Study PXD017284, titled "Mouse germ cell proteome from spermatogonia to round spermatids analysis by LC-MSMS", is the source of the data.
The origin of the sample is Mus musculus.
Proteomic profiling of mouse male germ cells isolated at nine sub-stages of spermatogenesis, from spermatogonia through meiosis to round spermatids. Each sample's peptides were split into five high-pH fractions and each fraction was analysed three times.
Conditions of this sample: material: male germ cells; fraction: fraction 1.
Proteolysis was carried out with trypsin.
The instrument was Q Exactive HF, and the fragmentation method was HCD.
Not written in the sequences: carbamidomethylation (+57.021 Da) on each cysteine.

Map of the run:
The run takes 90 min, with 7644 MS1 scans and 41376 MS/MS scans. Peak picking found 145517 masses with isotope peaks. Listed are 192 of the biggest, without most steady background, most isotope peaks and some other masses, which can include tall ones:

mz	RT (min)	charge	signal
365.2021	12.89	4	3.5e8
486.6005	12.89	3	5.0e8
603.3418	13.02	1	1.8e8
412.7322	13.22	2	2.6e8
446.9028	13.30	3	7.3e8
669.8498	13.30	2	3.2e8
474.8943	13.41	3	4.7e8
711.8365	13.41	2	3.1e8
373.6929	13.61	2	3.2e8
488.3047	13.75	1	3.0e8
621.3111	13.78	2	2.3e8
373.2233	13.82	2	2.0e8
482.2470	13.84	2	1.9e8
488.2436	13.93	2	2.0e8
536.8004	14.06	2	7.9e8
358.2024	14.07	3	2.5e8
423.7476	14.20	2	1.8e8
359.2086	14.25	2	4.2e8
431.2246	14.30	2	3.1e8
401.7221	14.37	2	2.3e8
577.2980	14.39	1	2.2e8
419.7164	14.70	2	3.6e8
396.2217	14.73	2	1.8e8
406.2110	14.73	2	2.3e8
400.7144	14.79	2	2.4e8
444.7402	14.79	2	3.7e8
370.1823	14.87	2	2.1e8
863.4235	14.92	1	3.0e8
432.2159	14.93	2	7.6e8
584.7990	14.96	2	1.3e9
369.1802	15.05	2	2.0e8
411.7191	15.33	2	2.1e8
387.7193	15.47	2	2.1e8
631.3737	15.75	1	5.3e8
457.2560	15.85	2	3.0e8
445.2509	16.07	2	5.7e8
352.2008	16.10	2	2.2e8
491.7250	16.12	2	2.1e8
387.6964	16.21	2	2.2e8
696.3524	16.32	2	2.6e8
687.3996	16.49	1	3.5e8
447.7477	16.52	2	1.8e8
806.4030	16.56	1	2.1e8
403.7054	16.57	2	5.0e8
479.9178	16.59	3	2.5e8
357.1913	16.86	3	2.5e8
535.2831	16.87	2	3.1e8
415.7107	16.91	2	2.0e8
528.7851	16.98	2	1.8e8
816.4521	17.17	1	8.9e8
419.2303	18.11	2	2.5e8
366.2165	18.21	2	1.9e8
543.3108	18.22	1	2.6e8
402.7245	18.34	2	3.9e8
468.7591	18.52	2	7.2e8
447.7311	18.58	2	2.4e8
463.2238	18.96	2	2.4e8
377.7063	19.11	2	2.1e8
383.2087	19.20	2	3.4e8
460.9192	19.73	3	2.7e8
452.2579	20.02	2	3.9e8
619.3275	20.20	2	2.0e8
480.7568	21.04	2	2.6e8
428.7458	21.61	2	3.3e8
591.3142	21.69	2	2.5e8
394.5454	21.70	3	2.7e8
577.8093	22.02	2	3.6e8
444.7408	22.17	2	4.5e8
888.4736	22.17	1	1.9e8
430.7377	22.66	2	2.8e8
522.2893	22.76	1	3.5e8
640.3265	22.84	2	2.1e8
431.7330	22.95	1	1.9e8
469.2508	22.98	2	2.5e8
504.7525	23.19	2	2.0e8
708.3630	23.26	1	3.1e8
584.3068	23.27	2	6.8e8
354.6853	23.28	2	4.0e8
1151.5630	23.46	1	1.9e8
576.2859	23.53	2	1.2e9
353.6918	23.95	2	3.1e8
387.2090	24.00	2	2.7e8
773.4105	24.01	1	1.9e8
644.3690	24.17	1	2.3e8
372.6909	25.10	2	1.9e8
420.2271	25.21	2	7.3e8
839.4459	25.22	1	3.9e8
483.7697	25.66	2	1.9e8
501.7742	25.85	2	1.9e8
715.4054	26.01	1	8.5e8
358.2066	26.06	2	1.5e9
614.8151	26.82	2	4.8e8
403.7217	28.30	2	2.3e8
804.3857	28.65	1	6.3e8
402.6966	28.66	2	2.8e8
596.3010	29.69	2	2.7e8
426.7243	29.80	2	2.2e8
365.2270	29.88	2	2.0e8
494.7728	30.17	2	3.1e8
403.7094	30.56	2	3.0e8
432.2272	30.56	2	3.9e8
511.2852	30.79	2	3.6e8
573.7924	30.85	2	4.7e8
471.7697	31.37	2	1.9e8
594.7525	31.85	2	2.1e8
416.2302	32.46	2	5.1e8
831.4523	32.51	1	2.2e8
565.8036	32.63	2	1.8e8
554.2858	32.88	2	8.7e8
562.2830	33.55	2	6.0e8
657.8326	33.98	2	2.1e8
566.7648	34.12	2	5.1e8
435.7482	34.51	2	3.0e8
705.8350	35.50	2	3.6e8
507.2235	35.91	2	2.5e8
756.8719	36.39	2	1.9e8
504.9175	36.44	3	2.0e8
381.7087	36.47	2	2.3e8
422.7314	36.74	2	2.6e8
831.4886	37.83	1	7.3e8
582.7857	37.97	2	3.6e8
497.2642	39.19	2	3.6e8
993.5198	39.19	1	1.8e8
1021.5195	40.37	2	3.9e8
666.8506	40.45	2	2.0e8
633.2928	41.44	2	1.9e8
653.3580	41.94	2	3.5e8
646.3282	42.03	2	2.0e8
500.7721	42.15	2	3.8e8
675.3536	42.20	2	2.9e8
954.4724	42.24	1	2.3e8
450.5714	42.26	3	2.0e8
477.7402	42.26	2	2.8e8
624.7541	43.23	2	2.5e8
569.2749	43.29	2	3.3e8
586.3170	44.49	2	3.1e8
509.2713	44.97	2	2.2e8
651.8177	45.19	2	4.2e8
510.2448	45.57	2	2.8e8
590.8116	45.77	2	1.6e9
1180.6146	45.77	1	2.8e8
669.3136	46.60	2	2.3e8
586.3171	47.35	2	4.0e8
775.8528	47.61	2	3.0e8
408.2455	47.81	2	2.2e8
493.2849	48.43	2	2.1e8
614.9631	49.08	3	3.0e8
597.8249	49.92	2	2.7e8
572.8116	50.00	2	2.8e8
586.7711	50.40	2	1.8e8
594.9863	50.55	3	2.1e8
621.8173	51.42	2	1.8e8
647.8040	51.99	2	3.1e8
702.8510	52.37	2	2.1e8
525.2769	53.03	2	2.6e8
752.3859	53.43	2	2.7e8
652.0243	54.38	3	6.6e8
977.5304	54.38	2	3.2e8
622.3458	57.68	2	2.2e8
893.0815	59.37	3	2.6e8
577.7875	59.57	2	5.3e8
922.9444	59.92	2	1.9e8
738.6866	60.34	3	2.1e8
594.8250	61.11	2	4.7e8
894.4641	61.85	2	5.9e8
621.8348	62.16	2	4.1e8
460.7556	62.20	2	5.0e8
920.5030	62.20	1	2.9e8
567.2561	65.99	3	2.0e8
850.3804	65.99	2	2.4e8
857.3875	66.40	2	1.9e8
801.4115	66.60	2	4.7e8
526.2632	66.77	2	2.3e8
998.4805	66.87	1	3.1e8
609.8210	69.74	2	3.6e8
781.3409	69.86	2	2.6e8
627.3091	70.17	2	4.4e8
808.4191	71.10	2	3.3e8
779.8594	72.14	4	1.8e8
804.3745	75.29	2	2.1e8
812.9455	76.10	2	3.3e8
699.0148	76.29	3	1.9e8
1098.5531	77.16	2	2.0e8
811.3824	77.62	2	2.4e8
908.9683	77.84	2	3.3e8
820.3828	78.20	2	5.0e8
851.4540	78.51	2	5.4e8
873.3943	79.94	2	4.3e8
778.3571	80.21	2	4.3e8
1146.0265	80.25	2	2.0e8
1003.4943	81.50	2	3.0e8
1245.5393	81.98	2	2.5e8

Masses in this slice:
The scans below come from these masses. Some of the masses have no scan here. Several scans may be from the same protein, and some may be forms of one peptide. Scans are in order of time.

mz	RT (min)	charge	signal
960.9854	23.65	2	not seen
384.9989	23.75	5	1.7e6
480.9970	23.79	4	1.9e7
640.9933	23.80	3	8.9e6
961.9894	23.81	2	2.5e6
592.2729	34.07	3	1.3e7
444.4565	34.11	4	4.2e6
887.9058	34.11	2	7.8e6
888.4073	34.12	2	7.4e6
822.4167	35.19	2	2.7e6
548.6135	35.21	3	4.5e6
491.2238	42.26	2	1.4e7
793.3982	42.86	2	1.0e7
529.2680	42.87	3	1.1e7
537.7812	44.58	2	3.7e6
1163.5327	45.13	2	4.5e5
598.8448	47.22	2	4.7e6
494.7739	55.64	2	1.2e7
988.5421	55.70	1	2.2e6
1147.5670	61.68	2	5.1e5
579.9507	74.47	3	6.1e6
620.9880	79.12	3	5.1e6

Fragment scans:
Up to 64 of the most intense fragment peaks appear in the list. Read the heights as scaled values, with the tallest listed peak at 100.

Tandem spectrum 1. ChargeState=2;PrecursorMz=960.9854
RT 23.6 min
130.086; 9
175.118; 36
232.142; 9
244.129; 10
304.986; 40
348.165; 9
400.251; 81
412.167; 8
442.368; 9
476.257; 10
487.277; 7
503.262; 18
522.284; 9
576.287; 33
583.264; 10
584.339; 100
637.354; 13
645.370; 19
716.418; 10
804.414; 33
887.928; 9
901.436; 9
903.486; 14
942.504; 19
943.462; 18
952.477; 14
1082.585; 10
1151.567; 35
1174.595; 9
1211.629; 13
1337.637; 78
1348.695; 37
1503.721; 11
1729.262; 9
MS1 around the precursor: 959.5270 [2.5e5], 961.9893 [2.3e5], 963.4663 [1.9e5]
Best hit: DKESLHENLRDPSPGVK
Certainty: secure, 99%
Matched peaks: 130.086 y1-NH3, 244.129 b2, 400.251 y4, 476.257 y9-NH3^2, 487.277 y5, 584.339 y6, 887.928 b16^2, 903.486 y16^2, 952.477 prec-NH3^2, 1082.585 y10, 1211.629 y11, 1337.637 b11, 1348.695 y12, 1503.721 b13-H2O

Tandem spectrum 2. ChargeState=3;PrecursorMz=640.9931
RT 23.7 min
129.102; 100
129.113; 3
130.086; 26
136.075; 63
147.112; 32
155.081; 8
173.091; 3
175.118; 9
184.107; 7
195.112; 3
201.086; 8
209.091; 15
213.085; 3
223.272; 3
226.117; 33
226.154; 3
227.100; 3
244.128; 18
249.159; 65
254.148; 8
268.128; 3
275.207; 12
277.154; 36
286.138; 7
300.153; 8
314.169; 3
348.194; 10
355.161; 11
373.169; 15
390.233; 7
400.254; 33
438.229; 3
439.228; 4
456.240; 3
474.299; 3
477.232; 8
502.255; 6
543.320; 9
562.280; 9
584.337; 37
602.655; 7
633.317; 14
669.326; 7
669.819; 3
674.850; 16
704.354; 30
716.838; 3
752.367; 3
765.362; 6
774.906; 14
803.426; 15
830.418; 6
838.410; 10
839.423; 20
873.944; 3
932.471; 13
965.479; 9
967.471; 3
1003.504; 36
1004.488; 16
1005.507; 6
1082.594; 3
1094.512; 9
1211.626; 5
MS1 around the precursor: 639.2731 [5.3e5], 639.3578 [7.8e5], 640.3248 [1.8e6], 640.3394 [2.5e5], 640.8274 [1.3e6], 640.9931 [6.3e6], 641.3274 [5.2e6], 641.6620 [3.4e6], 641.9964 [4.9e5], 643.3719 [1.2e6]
Same neutral mass as scan 1, in a different charge state and at about the same time. Shared peaks include that scan's b2, y4, y6, y10 and y11.
Best hit: DKESLHENLRDPSPGVK
Certainty: secure, 99%
Matched peaks: 129.102 y1-H2O, 129.113 immonium R, 130.086 y1-NH3, 147.112 y1, 226.117 b2-H2O, 227.100 b2-NH3, 244.128 b2, 254.148 internal-PGV, 355.161 b3-H2O, 373.169 b3, 400.254 y4, 584.337 y6, 602.655 y16^3, 669.326 b11^2, 674.850 y12^2, 752.367 b13-H2O^2, 774.906 y14^2, 830.418 y15-H2O^2, 838.410 b15^2, 839.423 y15^2, 1082.594 y10, 1211.626 y11
Probable co-eluting peptide: YLAEVAAGDDKK (2+, m/z 640.33): 275.207 y2, 277.154 b2, 390.233 y3, 477.232 b4, 562.280 y5, 633.317 y6, 704.354 y7, 803.426 y8, 1003.504 y10

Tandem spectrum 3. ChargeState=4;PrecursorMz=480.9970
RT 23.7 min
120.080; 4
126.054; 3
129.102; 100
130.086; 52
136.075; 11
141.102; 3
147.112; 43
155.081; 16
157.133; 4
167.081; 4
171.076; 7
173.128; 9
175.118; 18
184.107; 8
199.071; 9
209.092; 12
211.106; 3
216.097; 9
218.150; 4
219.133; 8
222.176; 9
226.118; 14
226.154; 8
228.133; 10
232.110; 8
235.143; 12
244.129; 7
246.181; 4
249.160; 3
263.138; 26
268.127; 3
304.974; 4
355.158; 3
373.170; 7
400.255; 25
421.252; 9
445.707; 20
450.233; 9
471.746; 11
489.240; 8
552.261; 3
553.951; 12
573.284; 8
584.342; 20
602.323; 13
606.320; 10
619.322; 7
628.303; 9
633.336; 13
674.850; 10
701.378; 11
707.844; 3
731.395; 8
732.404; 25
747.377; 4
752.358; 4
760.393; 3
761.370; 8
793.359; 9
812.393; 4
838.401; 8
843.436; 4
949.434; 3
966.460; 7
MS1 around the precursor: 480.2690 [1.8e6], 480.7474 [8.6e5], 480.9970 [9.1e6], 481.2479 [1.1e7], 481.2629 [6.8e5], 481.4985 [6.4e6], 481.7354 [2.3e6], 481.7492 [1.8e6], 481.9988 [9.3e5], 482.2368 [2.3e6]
The same neutral mass as scan 2, at another charge and at about the same time. Recurring here: that scan's b2, b3, b15^2, y1, y4, y6 and y12^2.
Best hit: DKESLHENLRDPSPGVK
Certainty: secure, 99%
Matched peaks: 129.102 y1-H2O, 130.086 y1-NH3, 147.112 y1, 226.118 b2-H2O, 235.143 y5-H2O^2, 244.129 b2, 246.181 y2, 355.158 b3-H2O, 373.170 b3, 400.255 y4, 450.233 y12^3, 573.284 b5, 584.342 y6, 606.320 y11^2, 674.850 y12^2, 731.395 y13^2, 752.358 b13-H2O^2, 761.370 b13^2, 838.401 b15^2

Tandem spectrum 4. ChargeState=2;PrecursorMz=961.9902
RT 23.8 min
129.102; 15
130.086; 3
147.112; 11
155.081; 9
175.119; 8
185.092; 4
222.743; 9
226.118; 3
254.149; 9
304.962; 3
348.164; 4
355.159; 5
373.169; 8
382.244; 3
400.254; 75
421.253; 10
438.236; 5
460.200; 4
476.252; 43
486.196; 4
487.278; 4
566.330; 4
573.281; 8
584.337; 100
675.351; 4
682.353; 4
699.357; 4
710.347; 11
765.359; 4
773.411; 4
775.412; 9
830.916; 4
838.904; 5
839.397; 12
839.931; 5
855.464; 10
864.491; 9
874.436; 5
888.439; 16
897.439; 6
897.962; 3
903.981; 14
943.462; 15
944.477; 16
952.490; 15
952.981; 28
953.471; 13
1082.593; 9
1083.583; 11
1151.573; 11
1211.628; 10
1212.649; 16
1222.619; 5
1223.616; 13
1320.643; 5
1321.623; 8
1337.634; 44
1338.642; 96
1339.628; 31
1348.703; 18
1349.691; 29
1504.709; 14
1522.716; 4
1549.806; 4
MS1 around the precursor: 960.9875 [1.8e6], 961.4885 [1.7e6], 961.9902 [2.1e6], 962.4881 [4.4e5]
Best hit: DKESLHENLRDPSPGVK selected as M+2
Certainty: probable, 90%
Alternatives: DKESLHEN[Deamidated]LRDPSPGVK selected as M+1 - outside chance, 5%
The 1 Da shift has two readings: isotope or deamidation.
Matched peaks (top candidate): 129.102 y1-H2O, 130.086 y1-NH3, 147.112 y1, 155.081 internal-PG, 185.092 internal-PS, 226.118 b2-H2O, 254.149 internal-PGV, 355.159 b3-H2O, 373.169 b3, 382.244 y4-H2O, 400.254 y4, 438.236 internal-PSPGV, 460.200 b4, 487.278 y5, 566.330 y6-H2O, 573.281 b5, 584.337 y6, 682.353 a6, 699.357 y7, 710.347 b6, 830.916 y15-NH3^2, 839.397 b7, 855.464 y8, 952.490 prec-NH3^2, 1082.593 y10, 1211.628 y11, 1222.619 b10, 1223.616 b10 iso1, 1337.634 b11, 1338.642 b11 iso1, 1348.703 y12, 1504.709 b13-NH3

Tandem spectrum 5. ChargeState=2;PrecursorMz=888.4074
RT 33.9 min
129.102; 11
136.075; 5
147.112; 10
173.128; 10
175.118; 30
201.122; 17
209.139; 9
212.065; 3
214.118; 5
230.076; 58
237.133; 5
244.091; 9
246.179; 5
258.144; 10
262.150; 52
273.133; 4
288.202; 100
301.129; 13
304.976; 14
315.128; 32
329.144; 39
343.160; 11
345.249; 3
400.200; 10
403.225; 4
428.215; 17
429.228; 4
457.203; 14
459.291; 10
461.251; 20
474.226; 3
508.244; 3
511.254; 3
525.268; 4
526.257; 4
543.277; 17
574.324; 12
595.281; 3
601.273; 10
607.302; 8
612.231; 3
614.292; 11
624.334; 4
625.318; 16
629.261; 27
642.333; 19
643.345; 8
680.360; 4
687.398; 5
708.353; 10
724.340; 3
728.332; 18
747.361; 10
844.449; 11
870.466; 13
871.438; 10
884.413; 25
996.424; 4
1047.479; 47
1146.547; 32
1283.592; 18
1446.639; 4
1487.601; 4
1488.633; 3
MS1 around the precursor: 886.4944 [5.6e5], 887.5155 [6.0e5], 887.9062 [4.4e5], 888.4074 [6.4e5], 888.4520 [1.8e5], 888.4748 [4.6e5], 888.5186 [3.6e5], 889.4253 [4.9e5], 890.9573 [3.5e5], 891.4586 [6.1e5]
Best hit: DNVYHVYHNTEDLR selected as M+1
Certainty: secure, 99%
Matched peaks: 136.075 immonium Y, 175.118 y1, 209.139 internal-HV-CO, 212.065 b2-H2O, 214.118 internal-NV, 230.076 b2, 237.133 internal-HV, 273.133 internal-YH-CO, 288.202 y2, 301.129 internal-YH, 329.144 b3, 403.225 y3, 601.273 a5, 612.231 b5-NH3, 629.261 b5, 728.332 b6, 747.361 y6, 884.413 y7, 1047.479 y8, 1146.547 y9, 1487.601 b12

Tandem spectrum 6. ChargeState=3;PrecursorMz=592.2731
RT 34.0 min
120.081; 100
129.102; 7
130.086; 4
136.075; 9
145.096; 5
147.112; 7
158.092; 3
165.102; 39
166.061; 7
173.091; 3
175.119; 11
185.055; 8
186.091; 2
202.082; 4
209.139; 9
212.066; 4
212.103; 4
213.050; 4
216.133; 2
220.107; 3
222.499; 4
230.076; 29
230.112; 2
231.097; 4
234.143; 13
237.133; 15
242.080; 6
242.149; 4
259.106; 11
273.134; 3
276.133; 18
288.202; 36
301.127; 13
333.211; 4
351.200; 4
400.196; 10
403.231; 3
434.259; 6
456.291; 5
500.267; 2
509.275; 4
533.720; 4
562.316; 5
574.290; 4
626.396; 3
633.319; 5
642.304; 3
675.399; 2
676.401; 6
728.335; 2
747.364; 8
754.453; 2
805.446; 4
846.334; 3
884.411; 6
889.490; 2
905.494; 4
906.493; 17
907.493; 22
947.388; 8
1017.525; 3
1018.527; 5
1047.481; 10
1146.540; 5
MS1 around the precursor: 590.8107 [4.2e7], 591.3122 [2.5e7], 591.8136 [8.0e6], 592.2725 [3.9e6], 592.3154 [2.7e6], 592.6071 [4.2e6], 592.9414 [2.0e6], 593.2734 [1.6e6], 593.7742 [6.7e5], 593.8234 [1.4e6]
Best hit: DNVYHVYHNTEDLR
Certainty: secure, 99%
Matched peaks: 136.075 immonium Y, 158.092 y1-NH3, 175.119 y1, 202.082 a2, 212.066 b2-H2O, 213.050 b2-NH3, 230.076 b2, 288.202 y2, 400.196 internal-VYH, 403.231 y3, 633.319 y5, 642.304 y10^2, 728.335 b6, 747.364 y6, 884.411 y7, 1047.481 y8, 1146.540 y9

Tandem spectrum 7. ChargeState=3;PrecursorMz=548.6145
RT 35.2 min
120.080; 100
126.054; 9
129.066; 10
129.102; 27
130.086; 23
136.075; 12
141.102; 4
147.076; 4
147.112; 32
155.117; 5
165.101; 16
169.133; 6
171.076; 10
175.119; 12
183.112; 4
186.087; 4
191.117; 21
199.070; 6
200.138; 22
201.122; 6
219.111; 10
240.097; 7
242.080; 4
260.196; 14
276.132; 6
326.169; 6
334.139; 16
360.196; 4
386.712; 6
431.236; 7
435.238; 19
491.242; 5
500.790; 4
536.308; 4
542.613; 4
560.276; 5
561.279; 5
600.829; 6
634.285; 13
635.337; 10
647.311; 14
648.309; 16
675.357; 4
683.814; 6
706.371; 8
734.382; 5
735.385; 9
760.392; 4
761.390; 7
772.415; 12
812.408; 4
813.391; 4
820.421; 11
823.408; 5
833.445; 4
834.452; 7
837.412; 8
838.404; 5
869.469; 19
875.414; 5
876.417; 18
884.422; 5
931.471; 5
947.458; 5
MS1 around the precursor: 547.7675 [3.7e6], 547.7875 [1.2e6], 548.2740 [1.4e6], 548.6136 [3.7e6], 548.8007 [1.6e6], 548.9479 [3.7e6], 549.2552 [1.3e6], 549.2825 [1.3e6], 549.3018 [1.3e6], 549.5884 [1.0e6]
Best hit: QSNNEANLREEVLK
Certainty: probable, 90%
Matched peaks: 129.102 y1-H2O, 130.086 y1-NH3, 147.112 y1, 199.070 b2-NH3, 260.196 y2, 500.790 y8^2, 536.308 y9^2, 542.613 prec-H2O^3, 600.829 y10^2, 634.285 b11-H2O^2, 683.814 b12-H2O^2

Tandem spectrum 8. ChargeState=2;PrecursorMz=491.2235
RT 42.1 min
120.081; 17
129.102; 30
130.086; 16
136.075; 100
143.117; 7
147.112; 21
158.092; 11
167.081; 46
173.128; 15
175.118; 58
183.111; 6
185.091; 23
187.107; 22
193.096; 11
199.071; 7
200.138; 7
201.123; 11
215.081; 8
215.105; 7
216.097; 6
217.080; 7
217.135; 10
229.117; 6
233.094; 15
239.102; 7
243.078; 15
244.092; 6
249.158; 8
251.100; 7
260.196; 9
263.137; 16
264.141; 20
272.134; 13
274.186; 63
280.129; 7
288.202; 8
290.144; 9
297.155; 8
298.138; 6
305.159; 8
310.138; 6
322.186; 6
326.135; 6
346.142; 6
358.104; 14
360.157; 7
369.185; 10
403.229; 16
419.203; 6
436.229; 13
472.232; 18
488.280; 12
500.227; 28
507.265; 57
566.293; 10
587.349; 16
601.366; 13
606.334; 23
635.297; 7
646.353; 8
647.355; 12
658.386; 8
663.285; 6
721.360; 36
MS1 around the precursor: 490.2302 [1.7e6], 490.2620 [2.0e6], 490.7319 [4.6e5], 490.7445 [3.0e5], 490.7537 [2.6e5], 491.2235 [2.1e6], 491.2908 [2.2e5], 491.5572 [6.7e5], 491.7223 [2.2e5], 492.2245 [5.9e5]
Best hit: EMDVANFR
Certainty: secure, 99%
Matched peaks: 120.081 immonium F, 158.092 y1-NH3, 175.118 y1, 233.094 a2, 243.078 b2-H2O, 305.159 y2-NH3, 322.186 y2, 346.142 internal-MDV, 358.104 b3-H2O, 419.203 y3-NH3, 436.229 y3, 507.265 y4, 606.334 y5, 721.360 y6

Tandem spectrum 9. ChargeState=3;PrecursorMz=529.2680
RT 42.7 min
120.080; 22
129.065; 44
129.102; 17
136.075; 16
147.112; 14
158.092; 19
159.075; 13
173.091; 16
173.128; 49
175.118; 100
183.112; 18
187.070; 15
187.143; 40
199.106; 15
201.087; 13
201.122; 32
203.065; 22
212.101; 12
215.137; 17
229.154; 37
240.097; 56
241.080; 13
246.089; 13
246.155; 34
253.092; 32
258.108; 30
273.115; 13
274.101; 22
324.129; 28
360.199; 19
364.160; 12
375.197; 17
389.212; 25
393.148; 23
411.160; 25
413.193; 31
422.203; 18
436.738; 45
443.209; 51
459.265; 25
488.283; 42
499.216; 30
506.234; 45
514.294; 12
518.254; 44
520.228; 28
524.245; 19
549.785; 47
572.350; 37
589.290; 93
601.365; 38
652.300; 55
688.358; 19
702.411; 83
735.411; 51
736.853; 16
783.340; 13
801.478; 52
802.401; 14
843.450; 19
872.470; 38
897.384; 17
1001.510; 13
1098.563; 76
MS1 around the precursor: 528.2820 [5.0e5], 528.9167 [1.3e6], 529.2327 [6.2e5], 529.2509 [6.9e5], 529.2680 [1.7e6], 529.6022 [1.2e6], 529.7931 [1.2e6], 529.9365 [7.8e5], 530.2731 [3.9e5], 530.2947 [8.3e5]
Best hit: LSDATPEHYLVQGR
Certainty: secure, 99%
Matched peaks: 136.075 immonium Y, 158.092 y1-NH3, 173.128 a2, 175.118 y1, 183.112 b2-H2O, 201.122 b2, 274.101 internal-SDA, 360.199 y3, 364.160 internal-PEH, 436.738 y7^2, 459.265 y4, 549.785 y9^2, 572.350 y5, 735.411 y6, 736.853 y13^2, 872.470 y7, 1001.510 y8, 1098.563 y9
Probable co-eluting peptide: DHASIQMNVAEVDR (3+, m/z 528.92): 253.092 b2, 324.129 b3, 389.212 y3, 411.160 b4, 518.254 y4, 524.245 b5, 589.290 y5, 652.300 b6, 688.358 y6, 783.340 b7, 802.401 y7, 897.384 b8

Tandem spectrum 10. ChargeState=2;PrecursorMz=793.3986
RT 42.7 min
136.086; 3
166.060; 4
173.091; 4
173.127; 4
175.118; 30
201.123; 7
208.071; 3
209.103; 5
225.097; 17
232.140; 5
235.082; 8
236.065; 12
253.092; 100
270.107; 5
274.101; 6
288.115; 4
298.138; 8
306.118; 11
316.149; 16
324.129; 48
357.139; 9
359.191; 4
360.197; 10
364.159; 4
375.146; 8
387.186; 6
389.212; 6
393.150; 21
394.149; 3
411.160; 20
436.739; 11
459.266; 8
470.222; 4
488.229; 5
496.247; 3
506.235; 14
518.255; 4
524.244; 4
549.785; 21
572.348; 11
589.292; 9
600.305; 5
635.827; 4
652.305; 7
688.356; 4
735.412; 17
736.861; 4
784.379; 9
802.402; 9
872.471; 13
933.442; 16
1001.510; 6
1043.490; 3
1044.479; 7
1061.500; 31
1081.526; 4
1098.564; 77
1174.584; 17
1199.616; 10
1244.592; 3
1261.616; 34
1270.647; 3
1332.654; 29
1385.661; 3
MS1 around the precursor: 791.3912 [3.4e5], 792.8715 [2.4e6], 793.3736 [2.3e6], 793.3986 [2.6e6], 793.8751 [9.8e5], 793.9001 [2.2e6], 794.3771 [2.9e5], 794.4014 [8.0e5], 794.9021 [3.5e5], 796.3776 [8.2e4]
Same neutral mass as scan 9, at another charge and at about the same time. Recurring here: that scan's y5, y6, y7, y7^2, y8, y9, y9^2 and y13^2.
Best hit: LSDATPEHYLVQGR
Certainty: secure, 99%
Matched peaks: 173.127 a2, 175.118 y1, 201.123 b2, 232.140 y2, 270.107 internal-DAT-H2O, 274.101 internal-SDA, 288.115 internal-DAT, 298.138 b3-H2O, 316.149 b3, 359.191 a4, 360.197 y3, 364.159 internal-PEH, 387.186 b4, 436.739 y7^2, 459.266 y4, 470.222 b5-H2O, 488.229 b5, 549.785 y9^2, 572.348 y5, 600.305 y10^2, 635.827 y11^2, 735.412 y6, 736.861 y13^2, 872.471 y7, 1001.510 y8, 1098.564 y9, 1199.616 y10, 1270.647 y11
Probable co-eluting peptide: DHASIQMNVAEVDR (2+, m/z 792.87): 253.092 b2, 324.129 b3, 389.212 y3, 411.160 b4, 518.255 y4, 524.244 b5, 589.292 y5, 652.305 b6, 688.356 y6, 802.402 y7, 933.442 y8, 1061.500 y9, 1174.584 y10, 1261.616 y11, 1332.654 y12

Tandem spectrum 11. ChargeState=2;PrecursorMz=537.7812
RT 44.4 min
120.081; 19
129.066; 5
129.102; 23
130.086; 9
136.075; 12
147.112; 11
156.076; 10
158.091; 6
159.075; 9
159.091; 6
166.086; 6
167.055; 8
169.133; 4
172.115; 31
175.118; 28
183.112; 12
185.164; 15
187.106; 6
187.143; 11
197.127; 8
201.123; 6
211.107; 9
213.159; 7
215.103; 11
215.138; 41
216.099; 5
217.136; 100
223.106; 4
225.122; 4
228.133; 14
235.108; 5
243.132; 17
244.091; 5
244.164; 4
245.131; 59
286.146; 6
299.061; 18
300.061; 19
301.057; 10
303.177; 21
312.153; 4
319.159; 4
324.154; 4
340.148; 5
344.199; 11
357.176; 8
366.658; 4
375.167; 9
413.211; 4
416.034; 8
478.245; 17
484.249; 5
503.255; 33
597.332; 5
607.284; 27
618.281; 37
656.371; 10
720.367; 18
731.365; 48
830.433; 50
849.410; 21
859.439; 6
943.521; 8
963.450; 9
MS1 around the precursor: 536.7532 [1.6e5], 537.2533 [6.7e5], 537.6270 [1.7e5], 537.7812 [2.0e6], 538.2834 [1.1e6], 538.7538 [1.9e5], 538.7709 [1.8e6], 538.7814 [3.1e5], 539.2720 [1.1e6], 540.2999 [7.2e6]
Best hit: MLVLDAEQR
Certainty: secure, 99%
Matched peaks: 158.091 y1-NH3, 175.118 y1, 185.164 internal-LV-CO, 213.159 internal-LV, 217.136 a2, 245.131 b2, 286.146 y2-NH3, 303.177 y2, 344.199 b3, 503.255 y4, 618.281 y5, 731.365 y6, 830.433 y7, 943.521 y8

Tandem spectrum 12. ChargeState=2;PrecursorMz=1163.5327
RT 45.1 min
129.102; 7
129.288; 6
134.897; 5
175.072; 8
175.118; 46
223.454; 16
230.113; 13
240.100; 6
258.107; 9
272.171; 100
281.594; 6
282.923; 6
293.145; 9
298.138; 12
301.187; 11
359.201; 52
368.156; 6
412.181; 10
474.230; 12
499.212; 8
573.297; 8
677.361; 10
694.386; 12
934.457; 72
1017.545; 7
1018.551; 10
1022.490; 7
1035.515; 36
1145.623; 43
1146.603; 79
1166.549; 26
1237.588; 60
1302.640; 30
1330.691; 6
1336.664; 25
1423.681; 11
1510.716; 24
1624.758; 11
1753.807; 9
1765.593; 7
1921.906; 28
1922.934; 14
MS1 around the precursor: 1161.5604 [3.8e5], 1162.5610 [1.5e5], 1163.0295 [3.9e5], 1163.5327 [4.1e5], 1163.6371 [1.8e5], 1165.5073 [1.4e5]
Best hit: SSTQPAENSSVAMTPTYVDSPR selected as M+1
Certainty: secure, 99%
Matched peaks: 175.072 b2, 175.118 y1, 230.113 internal-TQ, 258.107 b3-H2O, 272.171 y2, 298.138 internal-PAE, 359.201 y3, 412.181 internal-PAEN, 474.230 y4, 499.212 internal-PAENS, 573.297 y5, 934.457 y8, 1035.515 y9, 1166.549 y10, 1237.588 y11, 1336.664 y12, 1423.681 y13, 1510.716 y14, 1624.758 y15, 1753.807 y16, 1921.906 y18

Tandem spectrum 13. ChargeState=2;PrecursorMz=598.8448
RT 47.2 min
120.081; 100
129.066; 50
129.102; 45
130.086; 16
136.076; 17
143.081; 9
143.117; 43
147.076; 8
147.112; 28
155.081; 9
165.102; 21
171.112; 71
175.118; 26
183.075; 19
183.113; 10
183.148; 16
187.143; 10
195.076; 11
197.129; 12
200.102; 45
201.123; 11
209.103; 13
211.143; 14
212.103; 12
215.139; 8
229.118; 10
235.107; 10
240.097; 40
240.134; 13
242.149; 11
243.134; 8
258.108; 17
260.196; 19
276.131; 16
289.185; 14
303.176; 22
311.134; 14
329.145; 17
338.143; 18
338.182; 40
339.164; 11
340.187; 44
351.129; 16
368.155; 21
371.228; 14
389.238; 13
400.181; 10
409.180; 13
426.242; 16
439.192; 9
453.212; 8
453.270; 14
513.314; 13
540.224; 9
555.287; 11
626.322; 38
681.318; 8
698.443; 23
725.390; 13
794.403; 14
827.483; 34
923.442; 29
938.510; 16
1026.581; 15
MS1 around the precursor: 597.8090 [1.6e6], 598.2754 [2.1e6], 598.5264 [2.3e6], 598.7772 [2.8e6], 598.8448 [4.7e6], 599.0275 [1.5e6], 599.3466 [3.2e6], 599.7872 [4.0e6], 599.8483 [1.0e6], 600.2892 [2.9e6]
Best hit: VAAQEVPIEIK
Certainty: secure, 99%
Matched peaks: 129.102 y1-H2O, 130.086 y1-NH3, 143.117 a2, 147.112 y1, 171.112 b2, 242.149 b3, 260.196 y2, 311.134 internal-AQE-H2O, 329.145 internal-AQE, 340.187 internal-PIE, 371.228 y3-H2O, 389.238 y3, 400.181 internal-AAQE, 453.270 internal-PIEI, 698.443 y6, 827.483 y7, 938.510 y8-NH3, 1026.581 y9

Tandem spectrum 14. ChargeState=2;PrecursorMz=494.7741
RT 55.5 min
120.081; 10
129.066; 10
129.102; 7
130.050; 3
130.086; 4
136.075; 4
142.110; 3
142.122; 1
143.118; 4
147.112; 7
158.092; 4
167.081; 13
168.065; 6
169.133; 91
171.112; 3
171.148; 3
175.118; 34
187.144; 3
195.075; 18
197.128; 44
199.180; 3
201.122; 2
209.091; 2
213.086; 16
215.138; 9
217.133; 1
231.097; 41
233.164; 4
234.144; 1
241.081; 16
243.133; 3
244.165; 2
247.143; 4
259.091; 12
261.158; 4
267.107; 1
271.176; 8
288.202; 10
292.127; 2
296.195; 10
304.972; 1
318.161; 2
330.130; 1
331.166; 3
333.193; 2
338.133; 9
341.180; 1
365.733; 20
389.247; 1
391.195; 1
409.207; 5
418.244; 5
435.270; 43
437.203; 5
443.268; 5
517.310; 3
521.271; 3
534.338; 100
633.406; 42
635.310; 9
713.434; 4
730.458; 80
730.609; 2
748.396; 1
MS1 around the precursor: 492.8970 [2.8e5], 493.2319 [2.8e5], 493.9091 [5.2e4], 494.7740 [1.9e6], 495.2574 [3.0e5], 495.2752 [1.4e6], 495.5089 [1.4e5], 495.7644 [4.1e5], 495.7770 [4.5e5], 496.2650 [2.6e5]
Best hit: EEPVVFLR
Certainty: secure, 99%
Matched peaks: 120.081 immonium F, 158.092 y1-NH3, 169.133 internal-PV-CO, 175.118 y1, 197.128 internal-PV, 231.097 a2, 233.164 internal-FL-CO, 241.081 b2-H2O, 247.143 internal-VF, 259.091 b2, 261.158 internal-FL, 271.176 y2-NH3, 288.202 y2, 296.195 internal-PVV, 338.133 b3-H2O, 365.733 y6^2, 418.244 y3-NH3, 435.270 y3, 437.203 b4-H2O, 517.310 y4-NH3, 534.338 y4, 633.406 y5, 713.434 y6-NH3, 730.458 y6

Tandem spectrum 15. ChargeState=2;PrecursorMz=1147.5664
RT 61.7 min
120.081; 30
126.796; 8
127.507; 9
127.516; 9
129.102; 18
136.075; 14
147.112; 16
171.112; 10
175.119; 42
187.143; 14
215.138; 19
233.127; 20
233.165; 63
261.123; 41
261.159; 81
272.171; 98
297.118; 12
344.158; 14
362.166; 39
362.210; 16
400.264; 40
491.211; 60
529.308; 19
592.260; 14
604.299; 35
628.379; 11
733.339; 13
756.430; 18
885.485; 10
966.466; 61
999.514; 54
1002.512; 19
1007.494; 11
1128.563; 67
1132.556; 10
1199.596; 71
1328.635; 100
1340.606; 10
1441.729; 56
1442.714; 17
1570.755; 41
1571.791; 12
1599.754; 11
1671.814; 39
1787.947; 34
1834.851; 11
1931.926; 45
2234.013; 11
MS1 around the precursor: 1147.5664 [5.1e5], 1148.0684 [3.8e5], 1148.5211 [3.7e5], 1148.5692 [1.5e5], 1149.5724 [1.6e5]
Best hit: LFTPYTEIEAENEQVEKPR selected as M+1
Certainty: secure, 99%
Matched peaks: 120.081 immonium F, 136.075 immonium Y, 175.119 y1, 233.127 internal-PY-CO, 233.165 a2, 261.123 internal-PY, 261.159 b2, 272.171 y2, 362.210 b3, 400.264 y3, 491.211 internal-PYTE, 529.308 y4, 604.299 internal-PYTEI, 628.379 y5, 733.339 internal-PYTEIE, 756.430 y6, 885.485 y7, 966.466 y16^2, 999.514 y8, 1128.563 y9, 1199.596 y10, 1328.635 y11, 1441.729 y12, 1570.755 y13, 1671.814 y14, 1834.851 y15, 1931.926 y16

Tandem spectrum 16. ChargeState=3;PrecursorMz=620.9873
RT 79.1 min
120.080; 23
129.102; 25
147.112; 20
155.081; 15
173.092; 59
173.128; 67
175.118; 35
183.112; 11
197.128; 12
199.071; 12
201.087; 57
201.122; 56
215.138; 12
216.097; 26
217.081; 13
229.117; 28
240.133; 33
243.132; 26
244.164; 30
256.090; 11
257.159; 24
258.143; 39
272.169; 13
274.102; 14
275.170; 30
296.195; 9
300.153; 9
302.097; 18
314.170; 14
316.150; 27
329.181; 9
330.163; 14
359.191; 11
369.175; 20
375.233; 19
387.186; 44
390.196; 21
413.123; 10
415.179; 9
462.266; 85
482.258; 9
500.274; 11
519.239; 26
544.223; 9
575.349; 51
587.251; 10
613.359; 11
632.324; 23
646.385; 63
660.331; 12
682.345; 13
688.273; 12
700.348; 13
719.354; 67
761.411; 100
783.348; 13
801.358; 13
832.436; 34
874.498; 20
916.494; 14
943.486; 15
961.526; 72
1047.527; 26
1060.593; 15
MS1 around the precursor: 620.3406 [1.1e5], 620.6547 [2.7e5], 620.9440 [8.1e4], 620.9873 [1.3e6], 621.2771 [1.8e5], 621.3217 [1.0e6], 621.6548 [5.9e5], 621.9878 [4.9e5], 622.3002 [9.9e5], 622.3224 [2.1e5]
Best hit: GSLEADDLVSLDALSTVR
Certainty: secure, 99%
Matched peaks: 175.118 y1, 240.133 b3-H2O, 257.159 y2-NH3, 258.143 b3, 300.153 internal-LDA, 302.097 internal-ADD, 314.170 internal-LEA, 316.150 internal-SLD, 330.163 internal-SLE, 359.191 a4, 369.175 b4-H2O, 375.233 y3, 387.186 b4, 415.179 internal-ADDL, 462.266 y4, 575.349 y5, 646.385 y6, 688.273 b7, 761.411 y7, 783.348 b8-H2O, 801.358 b8, 874.498 y8, 961.526 y9, 1060.593 y10

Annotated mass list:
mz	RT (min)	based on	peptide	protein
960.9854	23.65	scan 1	DKESLHENLRDPSPGVK	Pald1
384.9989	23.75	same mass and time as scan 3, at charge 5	DKESLHENLRDPSPGVK	Pald1
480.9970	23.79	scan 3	DKESLHENLRDPSPGVK	Pald1
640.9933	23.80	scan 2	DKESLHENLRDPSPGVK	Pald1
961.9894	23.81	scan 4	DKESLHENLRDPSPGVK selected as M+2	Pald1
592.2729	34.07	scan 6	DNVYHVYHNTEDLR	Pald1
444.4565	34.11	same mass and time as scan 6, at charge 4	DNVYHVYHNTEDLR	Pald1
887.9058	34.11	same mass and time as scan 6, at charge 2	DNVYHVYHNTEDLR	Pald1
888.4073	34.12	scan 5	DNVYHVYHNTEDLR selected as M+1	Pald1
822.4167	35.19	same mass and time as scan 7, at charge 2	QSNNEANLREEVLK	Pdcd6ip
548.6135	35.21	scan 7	QSNNEANLREEVLK	Pdcd6ip
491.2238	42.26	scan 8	EMDVANFR	Pald1
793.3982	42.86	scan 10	LSDATPEHYLVQGR	Pald1
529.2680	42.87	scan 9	LSDATPEHYLVQGR	Pald1
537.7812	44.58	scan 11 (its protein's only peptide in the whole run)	MLVLDAEQR	Mapk12 (rests on one peptide)
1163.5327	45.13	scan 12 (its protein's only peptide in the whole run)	SSTQPAENSSVAMTPTYVDSPR selected as M+1	Depdc5 (rests on one peptide)
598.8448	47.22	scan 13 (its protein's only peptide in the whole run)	VAAQEVPIEIK	Acot8 (rests on one peptide)
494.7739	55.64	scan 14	EEPVVFLR	Pald1
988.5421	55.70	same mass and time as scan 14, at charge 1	EEPVVFLR	Pald1
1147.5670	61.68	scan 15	LFTPYTEIEAENEQVEKPR selected as M+1	Chm
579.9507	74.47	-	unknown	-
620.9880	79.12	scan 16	GSLEADDLVSLDALSTVR	Pald1

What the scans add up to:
- Scans 1, 2, 3, 4, 5, 6, 8, 9, 10, 14 and 16: 6 peptides of Paladin (Pald1, P70261). These scans cover residues 88-101, 168-175, 187-203, 223-236 and 485-510 of its 859 residues.